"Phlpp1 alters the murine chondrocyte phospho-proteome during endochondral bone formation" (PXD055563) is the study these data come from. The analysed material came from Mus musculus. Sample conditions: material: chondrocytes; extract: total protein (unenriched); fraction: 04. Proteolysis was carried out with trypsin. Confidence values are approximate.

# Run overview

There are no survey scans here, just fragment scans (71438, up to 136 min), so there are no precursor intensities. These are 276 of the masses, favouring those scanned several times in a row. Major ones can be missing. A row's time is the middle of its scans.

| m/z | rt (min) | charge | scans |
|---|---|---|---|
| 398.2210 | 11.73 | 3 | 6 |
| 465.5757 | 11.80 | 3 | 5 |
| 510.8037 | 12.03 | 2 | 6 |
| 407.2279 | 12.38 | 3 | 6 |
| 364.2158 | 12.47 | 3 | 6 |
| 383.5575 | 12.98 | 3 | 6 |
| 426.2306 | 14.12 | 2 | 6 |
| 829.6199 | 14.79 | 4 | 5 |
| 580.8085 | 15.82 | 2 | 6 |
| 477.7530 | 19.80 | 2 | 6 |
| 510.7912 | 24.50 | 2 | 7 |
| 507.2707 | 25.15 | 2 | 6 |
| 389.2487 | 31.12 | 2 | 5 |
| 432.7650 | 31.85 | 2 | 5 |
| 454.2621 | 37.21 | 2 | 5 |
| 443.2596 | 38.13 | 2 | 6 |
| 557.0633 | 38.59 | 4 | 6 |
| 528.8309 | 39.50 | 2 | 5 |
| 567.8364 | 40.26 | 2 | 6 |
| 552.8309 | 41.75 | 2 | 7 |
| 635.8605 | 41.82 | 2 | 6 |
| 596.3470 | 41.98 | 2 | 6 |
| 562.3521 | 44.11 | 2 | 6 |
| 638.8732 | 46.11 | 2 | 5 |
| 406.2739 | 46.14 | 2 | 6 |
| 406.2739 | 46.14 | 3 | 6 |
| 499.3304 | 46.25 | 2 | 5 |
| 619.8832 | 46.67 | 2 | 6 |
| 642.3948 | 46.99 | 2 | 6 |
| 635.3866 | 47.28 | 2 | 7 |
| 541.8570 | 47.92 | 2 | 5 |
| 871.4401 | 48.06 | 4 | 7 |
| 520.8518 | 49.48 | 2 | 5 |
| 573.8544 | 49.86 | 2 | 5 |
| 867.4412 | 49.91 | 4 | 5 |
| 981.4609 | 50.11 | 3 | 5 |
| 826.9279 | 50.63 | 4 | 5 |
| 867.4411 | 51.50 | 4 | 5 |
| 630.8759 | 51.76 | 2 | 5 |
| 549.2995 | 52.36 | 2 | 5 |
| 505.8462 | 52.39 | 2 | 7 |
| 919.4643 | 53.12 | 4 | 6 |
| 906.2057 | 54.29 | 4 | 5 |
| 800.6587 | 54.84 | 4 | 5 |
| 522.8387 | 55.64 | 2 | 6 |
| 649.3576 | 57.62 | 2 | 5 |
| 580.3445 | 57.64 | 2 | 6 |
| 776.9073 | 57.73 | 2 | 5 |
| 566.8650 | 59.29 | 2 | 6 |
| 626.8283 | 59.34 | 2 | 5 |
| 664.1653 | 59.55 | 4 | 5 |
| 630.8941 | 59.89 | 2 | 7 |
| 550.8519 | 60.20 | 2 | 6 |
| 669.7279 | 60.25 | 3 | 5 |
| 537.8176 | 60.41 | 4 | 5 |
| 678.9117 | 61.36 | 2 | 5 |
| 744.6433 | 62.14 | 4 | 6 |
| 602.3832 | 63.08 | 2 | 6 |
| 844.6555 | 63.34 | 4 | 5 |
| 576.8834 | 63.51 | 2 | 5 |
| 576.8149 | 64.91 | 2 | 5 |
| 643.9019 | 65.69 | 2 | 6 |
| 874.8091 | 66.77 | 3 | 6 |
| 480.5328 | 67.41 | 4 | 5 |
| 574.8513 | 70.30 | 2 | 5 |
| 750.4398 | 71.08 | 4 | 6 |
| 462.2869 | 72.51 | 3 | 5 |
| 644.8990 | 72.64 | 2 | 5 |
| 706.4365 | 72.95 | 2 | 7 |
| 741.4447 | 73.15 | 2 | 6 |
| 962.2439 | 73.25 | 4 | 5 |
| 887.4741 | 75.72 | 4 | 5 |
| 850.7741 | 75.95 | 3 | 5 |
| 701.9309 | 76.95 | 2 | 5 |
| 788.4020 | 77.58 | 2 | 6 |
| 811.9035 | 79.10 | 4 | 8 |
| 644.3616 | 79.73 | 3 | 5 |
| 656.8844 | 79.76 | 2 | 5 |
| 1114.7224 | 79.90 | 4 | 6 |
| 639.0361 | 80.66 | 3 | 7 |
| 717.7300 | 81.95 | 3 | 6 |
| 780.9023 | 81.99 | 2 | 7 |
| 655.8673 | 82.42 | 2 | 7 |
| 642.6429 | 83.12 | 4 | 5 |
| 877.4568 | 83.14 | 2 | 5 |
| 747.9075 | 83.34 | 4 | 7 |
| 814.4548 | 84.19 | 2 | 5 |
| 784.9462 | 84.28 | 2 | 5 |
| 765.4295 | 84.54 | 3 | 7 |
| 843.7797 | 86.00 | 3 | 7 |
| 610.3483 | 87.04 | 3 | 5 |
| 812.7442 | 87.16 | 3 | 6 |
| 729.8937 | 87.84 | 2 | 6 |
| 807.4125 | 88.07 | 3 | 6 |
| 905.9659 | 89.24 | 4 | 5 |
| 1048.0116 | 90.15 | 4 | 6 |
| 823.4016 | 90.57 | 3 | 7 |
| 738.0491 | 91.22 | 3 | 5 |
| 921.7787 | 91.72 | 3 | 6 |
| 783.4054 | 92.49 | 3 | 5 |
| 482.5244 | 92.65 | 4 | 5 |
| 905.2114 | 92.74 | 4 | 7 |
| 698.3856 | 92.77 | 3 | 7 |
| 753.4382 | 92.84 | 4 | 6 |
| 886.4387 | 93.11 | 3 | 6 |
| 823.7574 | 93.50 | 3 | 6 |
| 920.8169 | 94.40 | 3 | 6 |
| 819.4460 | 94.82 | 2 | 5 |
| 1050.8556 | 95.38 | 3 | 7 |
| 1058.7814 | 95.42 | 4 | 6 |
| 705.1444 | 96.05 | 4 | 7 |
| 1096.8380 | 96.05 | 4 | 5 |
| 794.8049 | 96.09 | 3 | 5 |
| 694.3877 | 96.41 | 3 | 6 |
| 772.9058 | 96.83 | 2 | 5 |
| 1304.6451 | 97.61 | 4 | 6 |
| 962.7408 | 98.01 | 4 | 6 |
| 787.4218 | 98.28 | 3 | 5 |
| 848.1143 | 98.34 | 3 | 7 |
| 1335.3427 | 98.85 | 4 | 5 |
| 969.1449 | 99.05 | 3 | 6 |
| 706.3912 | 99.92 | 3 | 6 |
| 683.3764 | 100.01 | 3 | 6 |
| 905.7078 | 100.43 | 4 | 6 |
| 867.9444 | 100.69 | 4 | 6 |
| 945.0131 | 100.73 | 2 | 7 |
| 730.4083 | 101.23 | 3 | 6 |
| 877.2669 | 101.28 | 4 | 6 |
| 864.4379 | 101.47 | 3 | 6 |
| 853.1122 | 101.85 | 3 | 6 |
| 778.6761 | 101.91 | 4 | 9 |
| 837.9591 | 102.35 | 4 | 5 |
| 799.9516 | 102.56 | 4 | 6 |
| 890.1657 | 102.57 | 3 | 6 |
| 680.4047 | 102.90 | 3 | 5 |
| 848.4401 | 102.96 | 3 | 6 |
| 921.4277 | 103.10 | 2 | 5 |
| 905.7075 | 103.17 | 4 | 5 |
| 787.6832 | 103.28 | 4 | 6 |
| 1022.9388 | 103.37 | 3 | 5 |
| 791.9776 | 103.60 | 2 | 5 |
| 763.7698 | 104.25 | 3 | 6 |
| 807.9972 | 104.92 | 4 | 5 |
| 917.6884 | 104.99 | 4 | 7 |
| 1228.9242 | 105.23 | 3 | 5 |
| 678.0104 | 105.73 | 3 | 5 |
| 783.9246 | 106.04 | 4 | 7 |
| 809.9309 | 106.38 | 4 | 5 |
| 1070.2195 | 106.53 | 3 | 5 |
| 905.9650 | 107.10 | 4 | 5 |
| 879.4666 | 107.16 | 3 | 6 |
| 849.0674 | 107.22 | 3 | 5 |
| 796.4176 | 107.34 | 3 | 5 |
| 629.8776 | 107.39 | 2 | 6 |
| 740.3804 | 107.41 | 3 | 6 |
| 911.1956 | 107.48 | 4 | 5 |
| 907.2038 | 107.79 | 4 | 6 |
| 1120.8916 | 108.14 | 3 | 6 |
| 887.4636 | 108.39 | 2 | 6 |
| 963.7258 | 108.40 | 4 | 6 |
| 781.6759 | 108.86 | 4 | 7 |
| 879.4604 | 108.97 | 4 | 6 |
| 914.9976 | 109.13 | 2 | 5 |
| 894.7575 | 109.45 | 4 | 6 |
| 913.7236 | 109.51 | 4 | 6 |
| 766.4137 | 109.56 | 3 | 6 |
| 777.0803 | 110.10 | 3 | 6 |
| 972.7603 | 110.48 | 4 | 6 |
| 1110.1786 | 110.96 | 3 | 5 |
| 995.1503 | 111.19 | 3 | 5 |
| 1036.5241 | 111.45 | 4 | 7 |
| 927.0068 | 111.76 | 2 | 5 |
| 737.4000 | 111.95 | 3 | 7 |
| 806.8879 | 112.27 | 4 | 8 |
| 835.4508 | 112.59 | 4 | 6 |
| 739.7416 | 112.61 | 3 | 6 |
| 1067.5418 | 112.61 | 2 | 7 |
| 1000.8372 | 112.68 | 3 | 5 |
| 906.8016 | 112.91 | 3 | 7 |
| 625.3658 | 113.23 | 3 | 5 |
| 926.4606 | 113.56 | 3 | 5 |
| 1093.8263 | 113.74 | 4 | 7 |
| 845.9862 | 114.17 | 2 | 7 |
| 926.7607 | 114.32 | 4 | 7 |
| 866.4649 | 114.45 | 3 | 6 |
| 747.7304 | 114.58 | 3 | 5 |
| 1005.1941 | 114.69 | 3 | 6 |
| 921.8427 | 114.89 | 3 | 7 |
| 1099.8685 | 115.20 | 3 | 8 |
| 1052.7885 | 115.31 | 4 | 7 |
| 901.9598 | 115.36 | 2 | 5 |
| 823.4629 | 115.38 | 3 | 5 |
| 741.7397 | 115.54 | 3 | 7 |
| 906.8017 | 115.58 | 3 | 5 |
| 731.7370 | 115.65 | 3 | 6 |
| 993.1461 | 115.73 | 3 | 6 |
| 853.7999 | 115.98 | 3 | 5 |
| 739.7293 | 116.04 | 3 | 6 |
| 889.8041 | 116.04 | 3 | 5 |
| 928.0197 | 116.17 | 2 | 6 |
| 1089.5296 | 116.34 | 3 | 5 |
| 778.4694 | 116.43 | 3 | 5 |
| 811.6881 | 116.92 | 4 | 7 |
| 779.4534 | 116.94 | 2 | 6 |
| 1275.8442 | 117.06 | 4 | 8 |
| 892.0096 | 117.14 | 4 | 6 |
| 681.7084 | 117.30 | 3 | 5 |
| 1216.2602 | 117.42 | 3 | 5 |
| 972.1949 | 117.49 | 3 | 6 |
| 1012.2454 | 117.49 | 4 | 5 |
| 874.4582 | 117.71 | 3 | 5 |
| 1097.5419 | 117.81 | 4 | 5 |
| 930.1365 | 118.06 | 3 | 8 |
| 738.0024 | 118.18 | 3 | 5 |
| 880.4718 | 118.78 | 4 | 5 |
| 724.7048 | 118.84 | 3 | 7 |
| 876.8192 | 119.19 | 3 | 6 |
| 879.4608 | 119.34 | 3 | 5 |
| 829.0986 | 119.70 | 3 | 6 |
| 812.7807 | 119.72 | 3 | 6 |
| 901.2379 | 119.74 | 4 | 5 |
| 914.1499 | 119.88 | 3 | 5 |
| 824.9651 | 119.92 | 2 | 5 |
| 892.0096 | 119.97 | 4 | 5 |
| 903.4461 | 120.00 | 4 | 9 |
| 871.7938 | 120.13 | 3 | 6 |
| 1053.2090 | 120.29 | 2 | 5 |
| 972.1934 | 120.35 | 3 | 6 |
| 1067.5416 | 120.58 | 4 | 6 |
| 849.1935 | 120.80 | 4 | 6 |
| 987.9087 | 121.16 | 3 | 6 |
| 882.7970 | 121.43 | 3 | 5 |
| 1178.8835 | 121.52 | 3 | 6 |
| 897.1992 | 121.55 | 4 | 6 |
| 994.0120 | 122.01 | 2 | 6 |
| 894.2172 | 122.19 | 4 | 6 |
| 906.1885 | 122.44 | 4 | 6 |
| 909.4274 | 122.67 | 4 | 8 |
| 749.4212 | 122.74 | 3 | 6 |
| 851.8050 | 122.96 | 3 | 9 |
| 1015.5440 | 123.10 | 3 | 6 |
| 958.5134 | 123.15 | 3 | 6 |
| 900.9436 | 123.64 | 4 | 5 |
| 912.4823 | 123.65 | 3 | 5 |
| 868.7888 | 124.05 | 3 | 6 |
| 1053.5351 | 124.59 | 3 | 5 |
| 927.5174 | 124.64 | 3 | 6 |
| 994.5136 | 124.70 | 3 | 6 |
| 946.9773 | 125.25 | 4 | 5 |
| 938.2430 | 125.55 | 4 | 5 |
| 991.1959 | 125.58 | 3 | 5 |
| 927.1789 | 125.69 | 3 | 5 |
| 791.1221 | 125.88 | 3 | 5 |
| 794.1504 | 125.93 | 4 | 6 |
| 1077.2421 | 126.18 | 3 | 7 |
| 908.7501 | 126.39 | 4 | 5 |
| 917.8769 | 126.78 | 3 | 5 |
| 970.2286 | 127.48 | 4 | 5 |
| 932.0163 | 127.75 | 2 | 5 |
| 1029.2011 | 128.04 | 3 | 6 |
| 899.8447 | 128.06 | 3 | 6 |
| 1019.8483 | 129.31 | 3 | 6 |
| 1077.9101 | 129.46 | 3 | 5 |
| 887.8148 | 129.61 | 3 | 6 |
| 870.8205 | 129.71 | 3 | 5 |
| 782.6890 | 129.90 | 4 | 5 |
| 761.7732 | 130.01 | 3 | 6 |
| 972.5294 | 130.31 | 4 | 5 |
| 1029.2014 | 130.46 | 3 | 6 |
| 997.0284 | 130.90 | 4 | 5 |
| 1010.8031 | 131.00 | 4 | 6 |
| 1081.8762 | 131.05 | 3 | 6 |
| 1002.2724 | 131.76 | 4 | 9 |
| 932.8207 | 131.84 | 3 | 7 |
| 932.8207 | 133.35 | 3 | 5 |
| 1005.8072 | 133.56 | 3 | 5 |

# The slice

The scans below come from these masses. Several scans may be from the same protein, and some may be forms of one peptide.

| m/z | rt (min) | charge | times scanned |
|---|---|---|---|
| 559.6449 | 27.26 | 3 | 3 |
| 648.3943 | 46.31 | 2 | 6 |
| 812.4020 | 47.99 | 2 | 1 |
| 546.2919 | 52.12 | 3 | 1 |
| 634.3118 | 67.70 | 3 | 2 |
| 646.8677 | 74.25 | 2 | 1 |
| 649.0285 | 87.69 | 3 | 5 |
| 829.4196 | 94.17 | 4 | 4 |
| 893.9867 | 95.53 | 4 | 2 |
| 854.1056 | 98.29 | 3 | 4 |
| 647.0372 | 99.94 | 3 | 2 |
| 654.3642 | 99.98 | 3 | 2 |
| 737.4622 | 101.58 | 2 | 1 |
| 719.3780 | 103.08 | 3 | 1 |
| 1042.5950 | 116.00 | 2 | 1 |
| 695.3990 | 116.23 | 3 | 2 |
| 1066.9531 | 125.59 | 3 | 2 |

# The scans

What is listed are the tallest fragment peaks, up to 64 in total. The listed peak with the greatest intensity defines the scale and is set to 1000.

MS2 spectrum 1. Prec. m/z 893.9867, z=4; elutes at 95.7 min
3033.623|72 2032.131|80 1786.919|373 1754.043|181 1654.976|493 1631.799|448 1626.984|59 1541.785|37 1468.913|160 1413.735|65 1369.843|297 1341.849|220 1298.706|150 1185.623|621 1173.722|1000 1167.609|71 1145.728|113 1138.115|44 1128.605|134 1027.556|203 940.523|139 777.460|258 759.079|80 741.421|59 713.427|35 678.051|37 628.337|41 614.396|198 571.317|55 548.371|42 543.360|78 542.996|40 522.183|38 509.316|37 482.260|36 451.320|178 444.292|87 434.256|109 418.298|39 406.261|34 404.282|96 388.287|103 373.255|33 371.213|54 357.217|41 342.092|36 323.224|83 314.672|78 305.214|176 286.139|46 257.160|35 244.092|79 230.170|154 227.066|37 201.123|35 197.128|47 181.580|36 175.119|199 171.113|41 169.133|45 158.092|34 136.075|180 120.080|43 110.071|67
Call: [TMTpro]-EHGLK[TMTpro]PVVGEVYDQDIGTSYYAVAVVR
Conf.: 99%
Annotation:
175.119  y1
373.255  y3
444.292  y4
543.360  y5
614.396  y6
777.460  y7
940.523  y8
1027.556  y9
1128.605  y10
1185.623  y11
1298.706  y12
1413.735  y13
1541.785  y14
434.256  b1
571.317  b2
628.337  b3
314.672  b3²⁺
741.421  b4
371.213  b4²⁺
1173.722  b5
1369.843  b7
1468.913  b8
509.316  b9³⁺
1654.976  b10
1754.043  b11
2032.131  b13
678.051  b13³⁺
1138.115  b15²⁺
759.079  b15³⁺
158.092  y1-NH3
257.160  y2-NH3
1167.609  y11-H2O
406.261  a1
713.427  a4
1145.728  a5
1341.849  a7
1626.984  a10
169.133  int(PV-CO)
171.113  int(GL)
197.128  int(PV)
244.092  int(DQ)
286.139  int(VGE)
482.260  int(PVVGE)
522.183  int(YDQD)
110.071  imm H
136.075  imm Y
305.214  intact tag

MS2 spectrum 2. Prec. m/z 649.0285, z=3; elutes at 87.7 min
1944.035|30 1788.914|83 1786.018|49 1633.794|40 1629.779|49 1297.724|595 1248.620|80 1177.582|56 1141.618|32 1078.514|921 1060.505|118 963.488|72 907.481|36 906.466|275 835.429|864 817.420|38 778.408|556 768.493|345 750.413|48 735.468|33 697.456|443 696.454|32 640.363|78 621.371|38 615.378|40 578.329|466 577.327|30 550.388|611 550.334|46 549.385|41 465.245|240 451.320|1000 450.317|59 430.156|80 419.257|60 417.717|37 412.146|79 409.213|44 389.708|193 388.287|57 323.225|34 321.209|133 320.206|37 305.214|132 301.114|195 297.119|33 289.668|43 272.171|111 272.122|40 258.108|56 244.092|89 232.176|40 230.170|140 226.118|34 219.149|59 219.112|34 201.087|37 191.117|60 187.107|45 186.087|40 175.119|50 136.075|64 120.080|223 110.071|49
Call: [TMTpro]-C[Carbamidomethyl]LAEGAGDVAFVK[TMTpro]
Conf.: 99%
Annotation:
451.320  y1
550.388  y2
697.456  y3
768.493  y4
465.245  b1
578.329  b2
778.408  b4
835.429  b5
906.466  b6
963.488  b7
1078.514  b8
1177.582  b9
1248.620  b10
817.420  b5-H2O
1060.505  b8-H2O
550.334  a2
621.371  a3
750.413  a4
186.087  int(GAG)
191.117  int(AF-CO)
201.087  int(AE)
219.112  int(AF)
244.092  int(AGD)
258.108  int(AEG)
272.122  int(GDV)
301.114  int(GAGD)
120.080  imm F
305.214  intact tag

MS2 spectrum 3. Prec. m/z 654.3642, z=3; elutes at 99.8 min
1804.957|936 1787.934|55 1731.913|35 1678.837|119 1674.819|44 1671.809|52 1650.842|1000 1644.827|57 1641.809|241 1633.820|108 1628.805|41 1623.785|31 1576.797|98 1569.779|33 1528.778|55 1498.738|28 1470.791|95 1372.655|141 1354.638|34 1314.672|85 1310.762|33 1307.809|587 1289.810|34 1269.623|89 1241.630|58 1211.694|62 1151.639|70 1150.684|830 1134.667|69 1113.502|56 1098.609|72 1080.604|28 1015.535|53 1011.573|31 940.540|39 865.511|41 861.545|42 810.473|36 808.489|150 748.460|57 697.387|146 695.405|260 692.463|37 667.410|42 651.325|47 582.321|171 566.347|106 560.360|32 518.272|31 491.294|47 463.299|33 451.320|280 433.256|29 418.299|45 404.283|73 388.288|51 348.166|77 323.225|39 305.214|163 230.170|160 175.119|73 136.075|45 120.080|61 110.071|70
Call: [TMTpro]-WC[Carbamidomethyl]VLSAPEIQK[TMTpro] + a sodium ion in place of a proton (+21.982 Da) (site open)
Conf.: 40%
Other contenders: another sequence or form, probability 60%
Annotation:
451.320  y1
692.463  y3
940.540  y5
1011.573  y6
1098.609  y7
1211.694  y8
1310.762  y9
1470.791  y10
491.294  b1
651.325  b2
1269.623  b8
1080.604  y7-H2O
463.299  a1
1241.630  a8
305.214  intact tag

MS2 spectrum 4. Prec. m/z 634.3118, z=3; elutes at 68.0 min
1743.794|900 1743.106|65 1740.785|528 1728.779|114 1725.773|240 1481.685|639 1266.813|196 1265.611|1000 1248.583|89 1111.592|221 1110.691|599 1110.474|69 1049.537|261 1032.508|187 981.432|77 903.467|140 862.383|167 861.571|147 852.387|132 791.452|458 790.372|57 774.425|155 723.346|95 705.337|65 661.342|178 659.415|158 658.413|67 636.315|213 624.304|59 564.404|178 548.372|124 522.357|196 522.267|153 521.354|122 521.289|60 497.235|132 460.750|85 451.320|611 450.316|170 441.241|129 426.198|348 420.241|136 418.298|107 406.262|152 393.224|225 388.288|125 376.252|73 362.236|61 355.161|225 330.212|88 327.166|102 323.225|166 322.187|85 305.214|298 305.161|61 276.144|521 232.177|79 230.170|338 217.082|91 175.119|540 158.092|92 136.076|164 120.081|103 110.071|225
Call: [TMTpro]-DTDSEEEIREAFR
Conf.: 99%
Annotation:
175.119  y1
322.187  y2
393.224  y3
522.267  y4
791.452  y6
460.750  y7²⁺
1049.537  y8
1265.611  y10
1481.685  y12
420.241  b1
521.289  b2
636.315  b3
723.346  b4
852.387  b5
981.432  b6
1110.474  b7
790.372  b11²⁺
158.092  y1-NH3
305.161  y2-NH3
661.342  y5-NH3
774.425  y6-NH3
903.467  y7-NH3
1032.508  y8-NH3
1248.583  y10-NH3
624.304  y10-H2O²⁺
705.337  b4-H2O
120.081  imm F
305.214  intact tag

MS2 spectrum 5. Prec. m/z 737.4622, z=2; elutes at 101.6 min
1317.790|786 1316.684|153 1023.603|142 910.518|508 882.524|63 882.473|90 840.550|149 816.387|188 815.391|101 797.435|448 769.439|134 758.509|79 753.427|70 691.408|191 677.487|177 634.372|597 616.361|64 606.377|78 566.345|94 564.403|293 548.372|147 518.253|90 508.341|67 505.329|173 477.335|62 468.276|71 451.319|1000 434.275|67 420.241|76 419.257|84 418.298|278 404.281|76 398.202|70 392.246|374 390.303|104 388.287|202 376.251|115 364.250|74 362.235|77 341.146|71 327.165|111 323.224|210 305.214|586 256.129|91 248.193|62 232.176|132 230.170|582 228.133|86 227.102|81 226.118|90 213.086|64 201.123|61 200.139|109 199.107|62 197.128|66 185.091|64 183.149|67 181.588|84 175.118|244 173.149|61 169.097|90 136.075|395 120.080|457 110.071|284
Call: [TMTpro]-SLEYLLK[TMTpro]
Conf.: 99%
Annotation:
451.319  y1
564.403  y2
677.487  y3
840.550  y4
392.246  b1
505.329  b2
634.372  b3
797.435  b4
910.518  b5
1023.603  b6
616.361  b3-H2O
364.250  a1
477.335  a2
606.377  a3
769.439  a4
882.524  a5
136.075  imm Y
305.214  intact tag

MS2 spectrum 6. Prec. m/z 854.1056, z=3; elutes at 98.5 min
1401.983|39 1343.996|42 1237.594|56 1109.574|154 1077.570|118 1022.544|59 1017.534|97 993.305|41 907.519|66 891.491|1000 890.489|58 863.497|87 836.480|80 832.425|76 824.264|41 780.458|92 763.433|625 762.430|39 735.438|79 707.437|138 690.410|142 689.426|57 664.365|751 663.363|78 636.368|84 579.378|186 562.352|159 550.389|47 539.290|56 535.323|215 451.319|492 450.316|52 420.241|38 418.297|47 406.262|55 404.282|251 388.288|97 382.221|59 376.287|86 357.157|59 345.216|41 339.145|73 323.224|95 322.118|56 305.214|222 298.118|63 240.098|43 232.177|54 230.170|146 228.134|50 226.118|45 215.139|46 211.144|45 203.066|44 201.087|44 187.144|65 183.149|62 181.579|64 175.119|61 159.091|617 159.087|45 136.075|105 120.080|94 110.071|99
Call: [TMTpro]-VMEVQWC[Carbamidomethyl]TISDAEQQK[TMTpro]
Conf.: 99%
Annotation:
451.319  y1
579.378  y2
707.437  y3
836.480  y4
907.519  y5
1022.544  y6
1109.574  y7
404.282  b1
535.323  b2
664.365  b3
763.433  b4
891.491  b5
1077.570  b6
1237.594  b7
562.352  y2-NH3
689.426  y3-H2O
690.410  y3-NH3
890.489  y5-NH3
376.287  a1
636.368  a3
735.438  a4
863.497  a5
187.144  int(TI-CO)
201.087  int(AE)
203.066  int(SD)
215.139  int(TI)
228.134  int(VQ)
159.091  imm W
305.214  intact tag

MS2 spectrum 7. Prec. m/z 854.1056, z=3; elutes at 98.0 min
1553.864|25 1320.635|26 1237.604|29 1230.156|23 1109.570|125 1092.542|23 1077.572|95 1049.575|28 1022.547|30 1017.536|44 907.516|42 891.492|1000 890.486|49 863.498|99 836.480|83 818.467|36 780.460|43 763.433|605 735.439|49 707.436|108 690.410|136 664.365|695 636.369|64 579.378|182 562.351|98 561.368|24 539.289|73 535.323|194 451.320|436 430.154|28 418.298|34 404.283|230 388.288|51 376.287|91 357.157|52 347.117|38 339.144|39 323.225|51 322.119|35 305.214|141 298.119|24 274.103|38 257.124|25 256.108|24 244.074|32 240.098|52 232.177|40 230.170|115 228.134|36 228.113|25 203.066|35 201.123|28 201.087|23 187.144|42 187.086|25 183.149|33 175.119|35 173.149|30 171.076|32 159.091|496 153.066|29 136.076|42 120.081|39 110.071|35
Same precursor as scan 6 and at about the same time. Shared peaks include that scan's b7, y1, y2, y3, y4, y5, y6 and y7.
Call: [TMTpro]-VMEVQWC[Carbamidomethyl]TISDAEQQK[TMTpro]
Conf.: 99%
Annotation:
451.320  y1
579.378  y2
707.436  y3
836.480  y4
907.516  y5
1022.547  y6
1109.570  y7
404.283  b1
535.323  b2
664.365  b3
763.433  b4
891.492  b5
1077.572  b6
1237.604  b7
561.368  y2-H2O
562.351  y2-NH3
690.410  y3-NH3
818.467  y4-H2O
890.486  y5-NH3
1092.542  y7-NH3
1320.635  b8-H2O
376.287  a1
636.369  a3
735.439  a4
863.498  a5
1049.575  a6
201.087  int(AE)
201.123  int(IS)
203.066  int(SD)
228.134  int(VQ)
257.124  int(QQ)
274.103  int(SDA)
347.117  int(WC[Carbamidomethyl])
159.091  imm W
305.214  intact tag

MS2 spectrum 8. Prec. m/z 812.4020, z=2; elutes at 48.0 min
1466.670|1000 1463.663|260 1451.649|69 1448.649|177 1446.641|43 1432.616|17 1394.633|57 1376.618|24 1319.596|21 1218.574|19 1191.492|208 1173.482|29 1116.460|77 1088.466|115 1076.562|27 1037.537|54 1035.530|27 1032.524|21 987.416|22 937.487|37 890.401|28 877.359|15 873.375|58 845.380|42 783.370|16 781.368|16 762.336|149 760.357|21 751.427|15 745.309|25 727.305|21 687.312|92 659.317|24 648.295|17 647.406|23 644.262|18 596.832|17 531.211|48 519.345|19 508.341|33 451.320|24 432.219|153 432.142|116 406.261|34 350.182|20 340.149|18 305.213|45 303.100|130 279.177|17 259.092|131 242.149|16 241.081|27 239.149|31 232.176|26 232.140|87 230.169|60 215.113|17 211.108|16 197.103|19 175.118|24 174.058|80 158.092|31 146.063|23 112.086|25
Call: [Acetyl]-MEEVRGENEGK[TMTpro]
Conf.: 99%
Annotation:
451.320  y1
508.341  y2
751.427  y4
937.487  y6
596.832  y8²⁺
174.058  b1
303.100  b2
432.142  b3
531.211  b4
687.312  b5
873.375  b7
987.416  b8
1116.460  b9
1173.482  b10
1076.562  y7-NH3
727.305  b6-NH3
146.063  a1
659.317  a5
845.380  a7
1088.466  a9
112.086  imm R-NH3
305.213  intact tag

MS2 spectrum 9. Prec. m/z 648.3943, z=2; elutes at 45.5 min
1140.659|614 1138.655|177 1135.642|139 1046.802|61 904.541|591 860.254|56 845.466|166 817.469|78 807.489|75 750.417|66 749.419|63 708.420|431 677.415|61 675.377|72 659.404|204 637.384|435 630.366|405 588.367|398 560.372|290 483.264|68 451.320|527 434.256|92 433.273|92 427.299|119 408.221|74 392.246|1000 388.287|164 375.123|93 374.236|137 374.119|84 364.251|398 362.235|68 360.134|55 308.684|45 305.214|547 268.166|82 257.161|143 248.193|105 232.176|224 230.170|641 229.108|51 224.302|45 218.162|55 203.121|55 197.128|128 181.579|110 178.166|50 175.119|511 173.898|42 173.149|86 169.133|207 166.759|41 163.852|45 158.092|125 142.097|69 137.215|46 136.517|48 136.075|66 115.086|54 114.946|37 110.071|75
Call: [TMTpro]-SPVAGEK[TMTpro]
Conf.: 99%
Annotation:
451.320  y1
637.384  y3
708.420  y4
807.489  y5
904.541  y6
392.246  b1
588.367  b3
659.404  b4
845.466  b6
364.251  a1
560.372  a3
817.469  a6
169.133  int(PV-CO)
197.128  int(PV)
268.166  int(PVA)
305.214  intact tag

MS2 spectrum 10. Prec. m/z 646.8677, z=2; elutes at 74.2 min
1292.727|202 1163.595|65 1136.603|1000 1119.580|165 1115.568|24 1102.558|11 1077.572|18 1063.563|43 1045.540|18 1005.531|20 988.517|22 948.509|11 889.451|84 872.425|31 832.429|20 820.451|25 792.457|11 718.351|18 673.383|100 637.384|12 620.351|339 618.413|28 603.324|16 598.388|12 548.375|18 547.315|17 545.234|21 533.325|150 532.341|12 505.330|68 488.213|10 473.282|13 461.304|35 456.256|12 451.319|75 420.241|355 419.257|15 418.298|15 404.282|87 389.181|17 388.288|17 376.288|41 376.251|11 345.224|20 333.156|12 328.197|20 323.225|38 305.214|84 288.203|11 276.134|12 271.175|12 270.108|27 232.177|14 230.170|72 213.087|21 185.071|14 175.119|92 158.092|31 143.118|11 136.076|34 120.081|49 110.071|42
Call: [TMTpro]-VGPDFQGLR
Conf.: 99%
Annotation:
175.119  y1
288.203  y2
345.224  y3
473.282  y4
620.351  y5
832.429  y7
889.451  y8
404.282  b1
461.304  b2
673.383  b4
820.451  b5
948.509  b6
1005.531  b7
158.092  y1-NH3
271.175  y2-NH3
328.197  y3-NH3
456.256  y4-NH3
603.324  y5-NH3
718.351  y6-NH3
872.425  y8-NH3
376.288  a1
792.457  a5
1292.727  precursor
270.108  int(GPD)
333.156  int(FQG)
488.213  int(PDFQ)
545.234  int(PDFQG)
120.081  imm F
305.214  intact tag

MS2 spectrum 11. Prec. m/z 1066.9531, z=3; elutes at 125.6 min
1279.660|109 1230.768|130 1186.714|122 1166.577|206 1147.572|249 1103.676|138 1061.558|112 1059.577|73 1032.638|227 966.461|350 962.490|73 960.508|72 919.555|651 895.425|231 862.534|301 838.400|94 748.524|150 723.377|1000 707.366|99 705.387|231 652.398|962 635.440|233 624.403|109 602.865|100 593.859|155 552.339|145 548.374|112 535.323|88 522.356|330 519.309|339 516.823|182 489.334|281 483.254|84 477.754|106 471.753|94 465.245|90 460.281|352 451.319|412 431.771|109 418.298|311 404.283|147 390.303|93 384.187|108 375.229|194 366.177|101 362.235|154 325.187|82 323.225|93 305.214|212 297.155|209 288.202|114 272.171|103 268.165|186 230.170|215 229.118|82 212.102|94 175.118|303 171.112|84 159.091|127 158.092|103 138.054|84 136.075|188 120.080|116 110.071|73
Call: [TMTpro]-IAYPLGLATLGATVC[Carbamidomethyl]YPAQSVIIAK[TMTpro]
Conf.: 99%
Annotation:
451.319  y1
522.356  y2
635.440  y3
748.524  y4
1230.768  y9
418.298  b1
489.334  b2
652.398  b3
862.534  b5
919.555  b6
1032.638  b7
1103.676  b8
1186.714  b9-H2O
390.303  a1
624.403  a3
268.165  int(PLG)
297.155  int(PAQ)
384.187  int(PAQS)
483.254  int(PAQSV)
136.075  imm Y
305.214  intact tag

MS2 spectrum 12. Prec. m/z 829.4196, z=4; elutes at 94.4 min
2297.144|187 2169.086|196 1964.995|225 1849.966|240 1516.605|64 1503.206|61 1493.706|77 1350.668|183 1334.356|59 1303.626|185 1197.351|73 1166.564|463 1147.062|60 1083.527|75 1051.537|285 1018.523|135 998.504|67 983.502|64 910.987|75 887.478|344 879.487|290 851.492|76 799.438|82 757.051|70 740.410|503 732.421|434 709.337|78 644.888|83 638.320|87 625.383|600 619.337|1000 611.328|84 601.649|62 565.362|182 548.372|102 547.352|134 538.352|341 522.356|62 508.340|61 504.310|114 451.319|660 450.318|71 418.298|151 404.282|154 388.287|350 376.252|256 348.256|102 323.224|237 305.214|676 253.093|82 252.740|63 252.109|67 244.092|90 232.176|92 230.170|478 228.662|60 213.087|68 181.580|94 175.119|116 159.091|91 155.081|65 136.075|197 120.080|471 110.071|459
Call: [TMTpro]-AQDLFGDDHNK[TMTpro]N[Deamidated]GFQMFDSSK[TMTpro]
Conf.: 98%
Annotation:
451.319  y1
538.352  y2
625.383  y3
740.410  y4
887.478  y5
1018.523  y6
1350.668  y9
376.252  b1
504.310  b2
619.337  b3
732.421  b4
879.487  b5
1051.537  b7
1166.564  b8
1303.626  b9
709.337  b10²⁺
1849.966  b11
1964.995  b12
2169.086  b14
2297.144  b15
638.320  y8-H2O²⁺
348.256  a1
851.492  a5
244.092  int(QD)
252.109  int(HN)
253.093  int(DH)
547.352  int(NK[TMTpro])
799.438  int(DHNK[TMTpro])
110.071  imm H
120.080  imm F
305.214  intact tag

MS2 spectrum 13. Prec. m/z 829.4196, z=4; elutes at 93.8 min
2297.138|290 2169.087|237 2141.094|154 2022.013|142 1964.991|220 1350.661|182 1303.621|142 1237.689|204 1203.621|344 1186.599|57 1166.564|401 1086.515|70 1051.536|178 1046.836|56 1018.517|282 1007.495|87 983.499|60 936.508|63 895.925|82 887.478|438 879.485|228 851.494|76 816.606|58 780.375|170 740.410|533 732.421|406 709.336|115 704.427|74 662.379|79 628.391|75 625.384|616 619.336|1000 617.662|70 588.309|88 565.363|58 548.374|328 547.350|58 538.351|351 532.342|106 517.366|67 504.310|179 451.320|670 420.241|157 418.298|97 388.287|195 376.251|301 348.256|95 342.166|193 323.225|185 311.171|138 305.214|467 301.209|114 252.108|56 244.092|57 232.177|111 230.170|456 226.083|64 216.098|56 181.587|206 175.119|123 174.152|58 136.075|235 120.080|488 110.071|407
Same precursor as scan 12. Shared peaks include that scan's b15, y1, y2, y3, y4, y5, y6 and y9.
Call: [TMTpro]-AQDLFGDDHNK[TMTpro]N[Deamidated]GFQMFDSSK[TMTpro]
Conf.: 98%
Annotation:
451.320  y1
538.351  y2
625.384  y3
740.410  y4
887.478  y5
1018.517  y6
1350.661  y9
376.251  b1
504.310  b2
619.336  b3
732.421  b4
879.485  b5
936.508  b6
1051.536  b7
1166.564  b8
1303.621  b9
709.336  b10²⁺
1964.991  b12
2022.013  b13
2169.087  b14
2297.138  b15
348.256  a1
704.427  a4
851.494  a5
2141.094  a14
216.098  int(QD-CO)
244.092  int(QD)
252.108  int(HN)
547.350  int(NK[TMTpro])
662.379  int(NK[TMTpro]N[Deamidated])
110.071  imm H
120.080  imm F
305.214  intact tag

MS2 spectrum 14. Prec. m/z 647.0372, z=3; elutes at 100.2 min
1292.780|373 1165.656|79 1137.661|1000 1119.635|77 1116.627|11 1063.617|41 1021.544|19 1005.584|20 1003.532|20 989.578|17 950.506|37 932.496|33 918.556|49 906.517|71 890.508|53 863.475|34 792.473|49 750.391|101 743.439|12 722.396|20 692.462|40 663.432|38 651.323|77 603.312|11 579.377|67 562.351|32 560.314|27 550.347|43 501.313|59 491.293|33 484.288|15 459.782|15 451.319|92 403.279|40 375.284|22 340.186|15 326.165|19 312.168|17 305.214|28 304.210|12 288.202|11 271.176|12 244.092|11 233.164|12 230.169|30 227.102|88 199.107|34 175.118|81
Call: [TMTpro]-WC[Carbamidomethyl]VLSAPEIQK[TMTpro]
Conf.: 99%
Annotation:
451.319  y1
579.377  y2
692.462  y3
918.556  y5
459.782  y5²⁺
491.293  b1
651.323  b2
750.391  b3
863.475  b4
950.506  b5
1021.544  b6
562.351  y2-NH3
932.496  b5-H2O
1003.532  b6-H2O
722.396  a3
340.186  int(PEI)
305.214  intact tag

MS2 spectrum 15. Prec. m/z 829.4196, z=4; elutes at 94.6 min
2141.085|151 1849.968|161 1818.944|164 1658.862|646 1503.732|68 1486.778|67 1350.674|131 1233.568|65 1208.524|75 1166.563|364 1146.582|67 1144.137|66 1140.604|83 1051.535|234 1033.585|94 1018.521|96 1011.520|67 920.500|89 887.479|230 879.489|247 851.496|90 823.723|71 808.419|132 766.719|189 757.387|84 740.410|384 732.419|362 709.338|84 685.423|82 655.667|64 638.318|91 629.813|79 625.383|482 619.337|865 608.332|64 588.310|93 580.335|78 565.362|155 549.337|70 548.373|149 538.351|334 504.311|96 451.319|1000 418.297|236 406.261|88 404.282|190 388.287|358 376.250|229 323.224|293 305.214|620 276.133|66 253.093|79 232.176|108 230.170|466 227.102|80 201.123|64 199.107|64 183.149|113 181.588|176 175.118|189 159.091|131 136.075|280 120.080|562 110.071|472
The same precursor as scan 12 and at about the same time. Shared peaks include that scan's b11, y1, y2, y3, y4, y5, y6 and y9.
Call: [TMTpro]-AQDLFGDDHNK[TMTpro]N[Deamidated]GFQMFDSSK[TMTpro]
Conf.: 90%
Annotation:
451.319  y1
538.351  y2
625.383  y3
740.410  y4
887.479  y5
1018.521  y6
1146.582  y7
1350.674  y9
376.250  b1
504.311  b2
619.337  b3
732.419  b4
879.489  b5
1051.535  b7
1166.563  b8
709.338  b10²⁺
1849.968  b11
655.667  b12³⁺
1011.520  b13²⁺
638.318  y8-H2O²⁺
851.496  a5
253.093  int(DH)
276.133  int(FQ)
110.071  imm H
120.080  imm F
305.214  intact tag

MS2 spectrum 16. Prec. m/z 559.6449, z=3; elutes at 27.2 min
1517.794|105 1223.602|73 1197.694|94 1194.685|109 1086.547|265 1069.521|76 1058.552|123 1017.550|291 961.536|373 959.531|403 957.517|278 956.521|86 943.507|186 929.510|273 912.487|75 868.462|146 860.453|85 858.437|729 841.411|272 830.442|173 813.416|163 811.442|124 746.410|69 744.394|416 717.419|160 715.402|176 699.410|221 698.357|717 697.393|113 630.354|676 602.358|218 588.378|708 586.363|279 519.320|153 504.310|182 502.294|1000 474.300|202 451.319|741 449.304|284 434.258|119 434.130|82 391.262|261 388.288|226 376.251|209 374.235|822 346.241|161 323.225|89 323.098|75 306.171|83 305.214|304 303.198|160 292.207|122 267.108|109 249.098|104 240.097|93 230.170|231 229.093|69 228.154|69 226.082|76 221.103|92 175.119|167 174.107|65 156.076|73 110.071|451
Call: unassigned

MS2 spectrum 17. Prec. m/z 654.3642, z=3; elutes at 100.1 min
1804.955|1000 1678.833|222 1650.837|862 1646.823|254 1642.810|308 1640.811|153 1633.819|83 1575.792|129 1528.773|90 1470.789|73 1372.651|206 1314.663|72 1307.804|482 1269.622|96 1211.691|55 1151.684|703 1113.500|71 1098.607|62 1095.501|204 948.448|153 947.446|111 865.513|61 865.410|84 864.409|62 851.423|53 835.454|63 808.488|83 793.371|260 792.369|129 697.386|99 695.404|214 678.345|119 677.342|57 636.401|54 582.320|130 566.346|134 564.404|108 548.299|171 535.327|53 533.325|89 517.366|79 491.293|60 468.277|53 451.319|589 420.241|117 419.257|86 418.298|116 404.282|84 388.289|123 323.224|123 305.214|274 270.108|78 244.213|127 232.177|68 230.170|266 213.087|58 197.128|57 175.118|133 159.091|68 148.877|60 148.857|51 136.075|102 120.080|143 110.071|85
Call: [TMTpro]-WC[Carbamidomethyl]VLSAPEIQK[TMTpro] with a sodium ion in place of a proton (+21.982 Da) (unlocalised)
Conf.: 40%
Other contenders: [TMTpro]-IPGFC[Carbamidomethyl]EGGFQIK[TMTpro], probability 5%; another sequence or form, probability 55%
Annotation, assuming the first:
451.319  y1
1098.607  y7
1211.691  y8
1470.789  y10
491.293  b1
1269.622  b8
159.091  imm W
305.214  intact tag

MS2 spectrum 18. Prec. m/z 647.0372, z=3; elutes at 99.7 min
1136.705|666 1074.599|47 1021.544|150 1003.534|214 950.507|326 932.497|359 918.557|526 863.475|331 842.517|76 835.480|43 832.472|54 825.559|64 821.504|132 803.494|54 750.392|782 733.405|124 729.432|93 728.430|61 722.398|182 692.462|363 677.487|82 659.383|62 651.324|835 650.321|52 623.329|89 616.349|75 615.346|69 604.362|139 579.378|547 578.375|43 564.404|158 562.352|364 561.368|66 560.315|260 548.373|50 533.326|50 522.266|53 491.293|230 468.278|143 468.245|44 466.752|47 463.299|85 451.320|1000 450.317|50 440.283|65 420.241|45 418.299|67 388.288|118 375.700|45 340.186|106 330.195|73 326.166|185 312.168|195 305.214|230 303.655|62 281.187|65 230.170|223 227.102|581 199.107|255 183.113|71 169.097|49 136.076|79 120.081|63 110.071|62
Same precursor as scan 14. The peaks in common include that scan's b3, b4, b5, b6, y1, y2, y3 and y5.
Call: [TMTpro]-WC[Carbamidomethyl]VLSAPEIQK[TMTpro]
Conf.: 99%
Annotation:
451.320  y1
579.378  y2
692.462  y3
821.504  y4
918.557  y5
491.293  b1
651.324  b2
750.392  b3
863.475  b4
950.507  b5
1021.544  b6
561.368  y2-H2O
562.352  y2-NH3
803.494  y4-H2O
932.497  b5-H2O
1003.534  b6-H2O
463.299  a1
623.329  a2
722.398  a3
835.480  a4
169.097  int(AP)
199.107  int(PE-CO)
227.102  int(PE)
340.186  int(PEI)
468.245  int(PEIQ)
305.214  intact tag

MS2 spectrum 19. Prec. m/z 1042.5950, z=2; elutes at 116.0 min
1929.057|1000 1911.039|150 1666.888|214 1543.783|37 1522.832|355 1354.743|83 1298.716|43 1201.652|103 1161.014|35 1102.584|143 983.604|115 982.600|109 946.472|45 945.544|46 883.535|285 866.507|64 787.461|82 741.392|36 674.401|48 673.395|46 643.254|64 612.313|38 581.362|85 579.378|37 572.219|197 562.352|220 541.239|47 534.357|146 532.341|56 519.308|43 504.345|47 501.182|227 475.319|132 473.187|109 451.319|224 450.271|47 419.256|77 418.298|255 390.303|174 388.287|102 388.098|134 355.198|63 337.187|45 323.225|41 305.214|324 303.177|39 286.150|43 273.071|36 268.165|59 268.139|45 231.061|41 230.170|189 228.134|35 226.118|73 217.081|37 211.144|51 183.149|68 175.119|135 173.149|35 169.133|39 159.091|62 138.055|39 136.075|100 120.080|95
Call: [TMTpro]-LGSPAGWEVPIGSLIQR
Conf.: 99%
Annotation:
175.119  y1
303.177  y2
673.395  y6
883.535  y8
982.600  y9
1354.743  y12
1522.832  y14
1666.888  y16
418.298  b1
475.319  b2
562.352  b3
787.461  b6
1102.584  b8
1201.652  b9
286.150  y2-NH3
866.507  y8-NH3
390.303  a1
534.357  a3
226.118  int(PAG)
268.165  int(PIG)
355.198  int(PIGS)
541.239  int(PAGWE)
581.362  int(PIGSLI)
159.091  imm W
305.214  intact tag
983.604  y9 13C

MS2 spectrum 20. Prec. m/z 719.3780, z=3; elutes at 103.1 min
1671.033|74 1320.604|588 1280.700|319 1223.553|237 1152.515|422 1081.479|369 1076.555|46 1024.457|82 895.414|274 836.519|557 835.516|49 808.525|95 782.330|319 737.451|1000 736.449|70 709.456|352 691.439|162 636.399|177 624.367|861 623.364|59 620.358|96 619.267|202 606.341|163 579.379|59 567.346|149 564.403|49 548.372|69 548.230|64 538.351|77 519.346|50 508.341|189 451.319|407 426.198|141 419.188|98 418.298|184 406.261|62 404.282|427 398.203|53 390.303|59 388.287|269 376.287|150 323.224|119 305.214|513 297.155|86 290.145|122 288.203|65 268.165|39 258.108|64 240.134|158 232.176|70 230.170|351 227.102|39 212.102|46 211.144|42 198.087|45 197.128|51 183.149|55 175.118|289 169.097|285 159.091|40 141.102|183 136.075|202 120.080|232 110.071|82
Call: [TMTpro]-VYGLVPAAGELYAEEDR
Conf.: 99%
Annotation:
175.118  y1
290.145  y2
419.188  y3
548.230  y4
619.267  y5
782.330  y6
895.414  y7
1024.457  y8
1081.479  y9
1152.515  y10
1223.553  y11
1320.604  y12
404.282  b1
567.346  b2
624.367  b3
737.451  b4
836.519  b5
376.287  a1
709.456  a4
808.525  a5
141.102  int(PA-CO)
169.097  int(PA)
197.128  int(VP)
240.134  int(PAA)
258.108  int(AGE)
268.165  int(VPA)
297.155  int(PAAG)
426.198  int(PAAGE)
136.075  imm Y
305.214  intact tag

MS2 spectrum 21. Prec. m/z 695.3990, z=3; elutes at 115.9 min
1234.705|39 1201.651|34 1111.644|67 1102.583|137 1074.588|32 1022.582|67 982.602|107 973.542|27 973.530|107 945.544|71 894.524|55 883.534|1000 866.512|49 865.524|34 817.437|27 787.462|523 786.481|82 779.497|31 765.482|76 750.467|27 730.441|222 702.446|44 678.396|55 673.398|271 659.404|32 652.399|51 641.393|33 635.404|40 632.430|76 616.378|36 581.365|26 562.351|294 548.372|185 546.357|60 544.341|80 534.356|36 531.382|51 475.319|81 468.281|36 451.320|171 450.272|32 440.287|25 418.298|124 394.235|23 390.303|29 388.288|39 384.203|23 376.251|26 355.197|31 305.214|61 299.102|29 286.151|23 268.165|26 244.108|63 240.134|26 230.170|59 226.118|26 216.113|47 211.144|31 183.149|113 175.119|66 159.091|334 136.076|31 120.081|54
Same neutral mass as scan 19, at another charge and at about the same time. Recurring here: that scan's b3, b6, b8, b9, y1, y6, y8 and y9.
Call: [TMTpro]-LGSPAGWEVPIGSLIQR
Conf.: 99%
Annotation:
175.119  y1
616.378  y5
673.398  y6
786.481  y7
883.534  y8
982.602  y9
1111.644  y10
418.298  b1
475.319  b2
562.351  b3
659.404  b4
730.441  b5
787.462  b6
973.542  b7
1102.583  b8
1201.651  b9
286.151  y2-NH3
865.524  y8-H2O
866.512  y8-NH3
544.341  b3-H2O
641.393  b4-H2O
390.303  a1
534.356  a3
702.446  a5
945.544  a7
1074.588  a8
183.149  int(PI-CO)
211.144  int(PI)
216.113  int(GW-CO)
226.118  int(PAG)
244.108  int(GW)
268.165  int(PIG)
355.197  int(PIGS)
468.281  int(PIGSL)
581.365  int(PIGSLI)
159.091  imm W
305.214  intact tag

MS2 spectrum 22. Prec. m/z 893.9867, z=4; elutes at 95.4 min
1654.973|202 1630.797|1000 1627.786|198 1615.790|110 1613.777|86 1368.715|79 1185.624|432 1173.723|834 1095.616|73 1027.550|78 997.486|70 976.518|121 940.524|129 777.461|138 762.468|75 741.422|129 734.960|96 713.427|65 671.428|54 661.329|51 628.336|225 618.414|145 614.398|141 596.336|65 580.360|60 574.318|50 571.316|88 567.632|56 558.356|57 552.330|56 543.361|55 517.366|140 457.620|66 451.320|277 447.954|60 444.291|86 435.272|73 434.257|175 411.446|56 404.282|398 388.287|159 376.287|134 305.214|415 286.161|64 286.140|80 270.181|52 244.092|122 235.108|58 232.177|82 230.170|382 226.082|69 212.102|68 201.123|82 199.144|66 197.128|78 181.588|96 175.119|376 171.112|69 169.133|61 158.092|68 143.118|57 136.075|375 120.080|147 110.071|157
The same precursor as scan 1 and at about the same time. Shared peaks include that scan's y1, y4, y5, y6, y7, y8, y9 and y11.
Call: [TMTpro]-EHGLK[TMTpro]PVVGEVYDQDIGTSYYAVAVVR
Conf.: 99%
Annotation:
175.119  y1
444.291  y4
543.361  y5
614.398  y6
777.461  y7
940.524  y8
1027.550  y9
1185.624  y11
434.257  b1
571.316  b2
286.161  b2²⁺
628.336  b3
741.422  b4
1173.723  b5
734.960  b8²⁺
1654.973  b10
552.330  b10³⁺
158.092  y1-NH3
713.427  a4
143.118  int(GL-CO)
169.133  int(PV-CO)
171.112  int(GL)
197.128  int(PV)
199.144  int(VV)
235.108  int(YA)
244.092  int(DQ)
270.181  int(VAV)
286.140  int(VGE)
110.071  imm H
136.075  imm Y
305.214  intact tag

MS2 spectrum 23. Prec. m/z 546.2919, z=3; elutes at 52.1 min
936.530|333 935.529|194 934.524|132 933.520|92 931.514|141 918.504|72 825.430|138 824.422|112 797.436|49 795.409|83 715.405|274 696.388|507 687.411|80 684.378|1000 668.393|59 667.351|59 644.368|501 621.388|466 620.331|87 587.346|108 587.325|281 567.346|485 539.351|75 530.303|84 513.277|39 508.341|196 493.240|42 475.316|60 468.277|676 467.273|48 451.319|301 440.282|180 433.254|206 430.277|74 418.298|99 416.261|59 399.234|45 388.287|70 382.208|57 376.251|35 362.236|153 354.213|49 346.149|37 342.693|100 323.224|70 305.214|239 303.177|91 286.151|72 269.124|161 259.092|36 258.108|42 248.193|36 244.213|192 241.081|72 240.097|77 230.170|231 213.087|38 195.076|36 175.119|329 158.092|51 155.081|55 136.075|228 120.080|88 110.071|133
Call: [TMTpro]-YVEEQPGNLQR
Conf.: 99%
Annotation:
175.119  y1
303.177  y2
416.261  y3
530.303  y4
587.325  y5
684.378  y6
342.693  y6²⁺
468.277  b1
567.346  b2
696.388  b3
825.430  b4
158.092  y1-NH3
286.151  y2-NH3
399.234  y3-NH3
513.277  y4-NH3
667.351  y6-NH3
795.409  y7-NH3
440.282  a1
539.351  a2
668.393  a3
797.436  a4
155.081  int(PG)
240.097  int(EQ-H2O)
241.081  int(EE-H2O)
258.108  int(EQ)
259.092  int(EE)
269.124  int(PGN)
382.208  int(PGNL)
136.075  imm Y
305.214  intact tag

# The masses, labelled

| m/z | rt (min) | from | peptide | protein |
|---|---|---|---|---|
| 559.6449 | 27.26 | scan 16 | unknown | - |
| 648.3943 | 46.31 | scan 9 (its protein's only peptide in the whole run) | [TMTpro]-SPVAGEK[TMTpro] | Ctdspl (rests on one peptide) |
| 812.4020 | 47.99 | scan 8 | [Acetyl]-MEEVRGENEGK[TMTpro] | Tceal3 |
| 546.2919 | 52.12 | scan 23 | [TMTpro]-YVEEQPGNLQR | Apool |
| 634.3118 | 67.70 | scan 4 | [TMTpro]-DTDSEEEIREAFR | Calm1 (or a close relative) |
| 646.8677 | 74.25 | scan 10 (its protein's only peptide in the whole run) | [TMTpro]-VGPDFQGLR | Pgghg (rests on one peptide) |
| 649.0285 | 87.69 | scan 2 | [TMTpro]-C[Carbamidomethyl]LAEGAGDVAFVK[TMTpro] | Meltf |
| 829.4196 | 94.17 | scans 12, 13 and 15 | [TMTpro]-AQDLFGDDHNK[TMTpro]N[Deamidated]GFQMFDSSK[TMTpro] | Meltf |
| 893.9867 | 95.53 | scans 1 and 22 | [TMTpro]-EHGLK[TMTpro]PVVGEVYDQDIGTSYYAVAVVR | Meltf |
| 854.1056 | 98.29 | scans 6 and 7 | [TMTpro]-VMEVQWC[Carbamidomethyl]TISDAEQQK[TMTpro] | Meltf |
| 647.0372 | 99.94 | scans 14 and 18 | [TMTpro]-WC[Carbamidomethyl]VLSAPEIQK[TMTpro] | Meltf |
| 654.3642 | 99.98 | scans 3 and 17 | [TMTpro]-WC[Carbamidomethyl]VLSAPEIQK[TMTpro] and a sodium ion in place of a proton (+21.982 Da), position not fixed by the fragments (only a guess) | Meltf, if the peptide is right |
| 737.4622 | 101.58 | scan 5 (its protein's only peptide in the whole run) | [TMTpro]-SLEYLLK[TMTpro] | Cd14 (rests on one peptide) |
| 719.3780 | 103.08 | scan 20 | [TMTpro]-VYGLVPAAGELYAEEDR | Meltf |
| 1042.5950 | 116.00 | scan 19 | [TMTpro]-LGSPAGWEVPIGSLIQR | Meltf |
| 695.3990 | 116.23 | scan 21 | [TMTpro]-LGSPAGWEVPIGSLIQR | Meltf |
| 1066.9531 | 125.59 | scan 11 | [TMTpro]-IAYPLGLATLGATVC[Carbamidomethyl]YPAQSVIIAK[TMTpro] | Apool |

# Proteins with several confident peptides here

- Scans 1, 2, 6, 7, 12, 13, 14, 15, 18, 19, 20, 21 and 22: 7 peptides of Melanotransferrin (Meltf, Q9R0R1). These scans cover residues 20-35, 88-114, 216-228, 368-378, 431-447, 480-496 and 645-665 of its 738 residues. Scans 3 and 17 may belong here too.
- Scans 11 and 23: 2 peptides of MICOS complex subunit Mic27 (Apool, Q78IK4). These scans cover residues 53-63 and 138-162 of its 265 residues.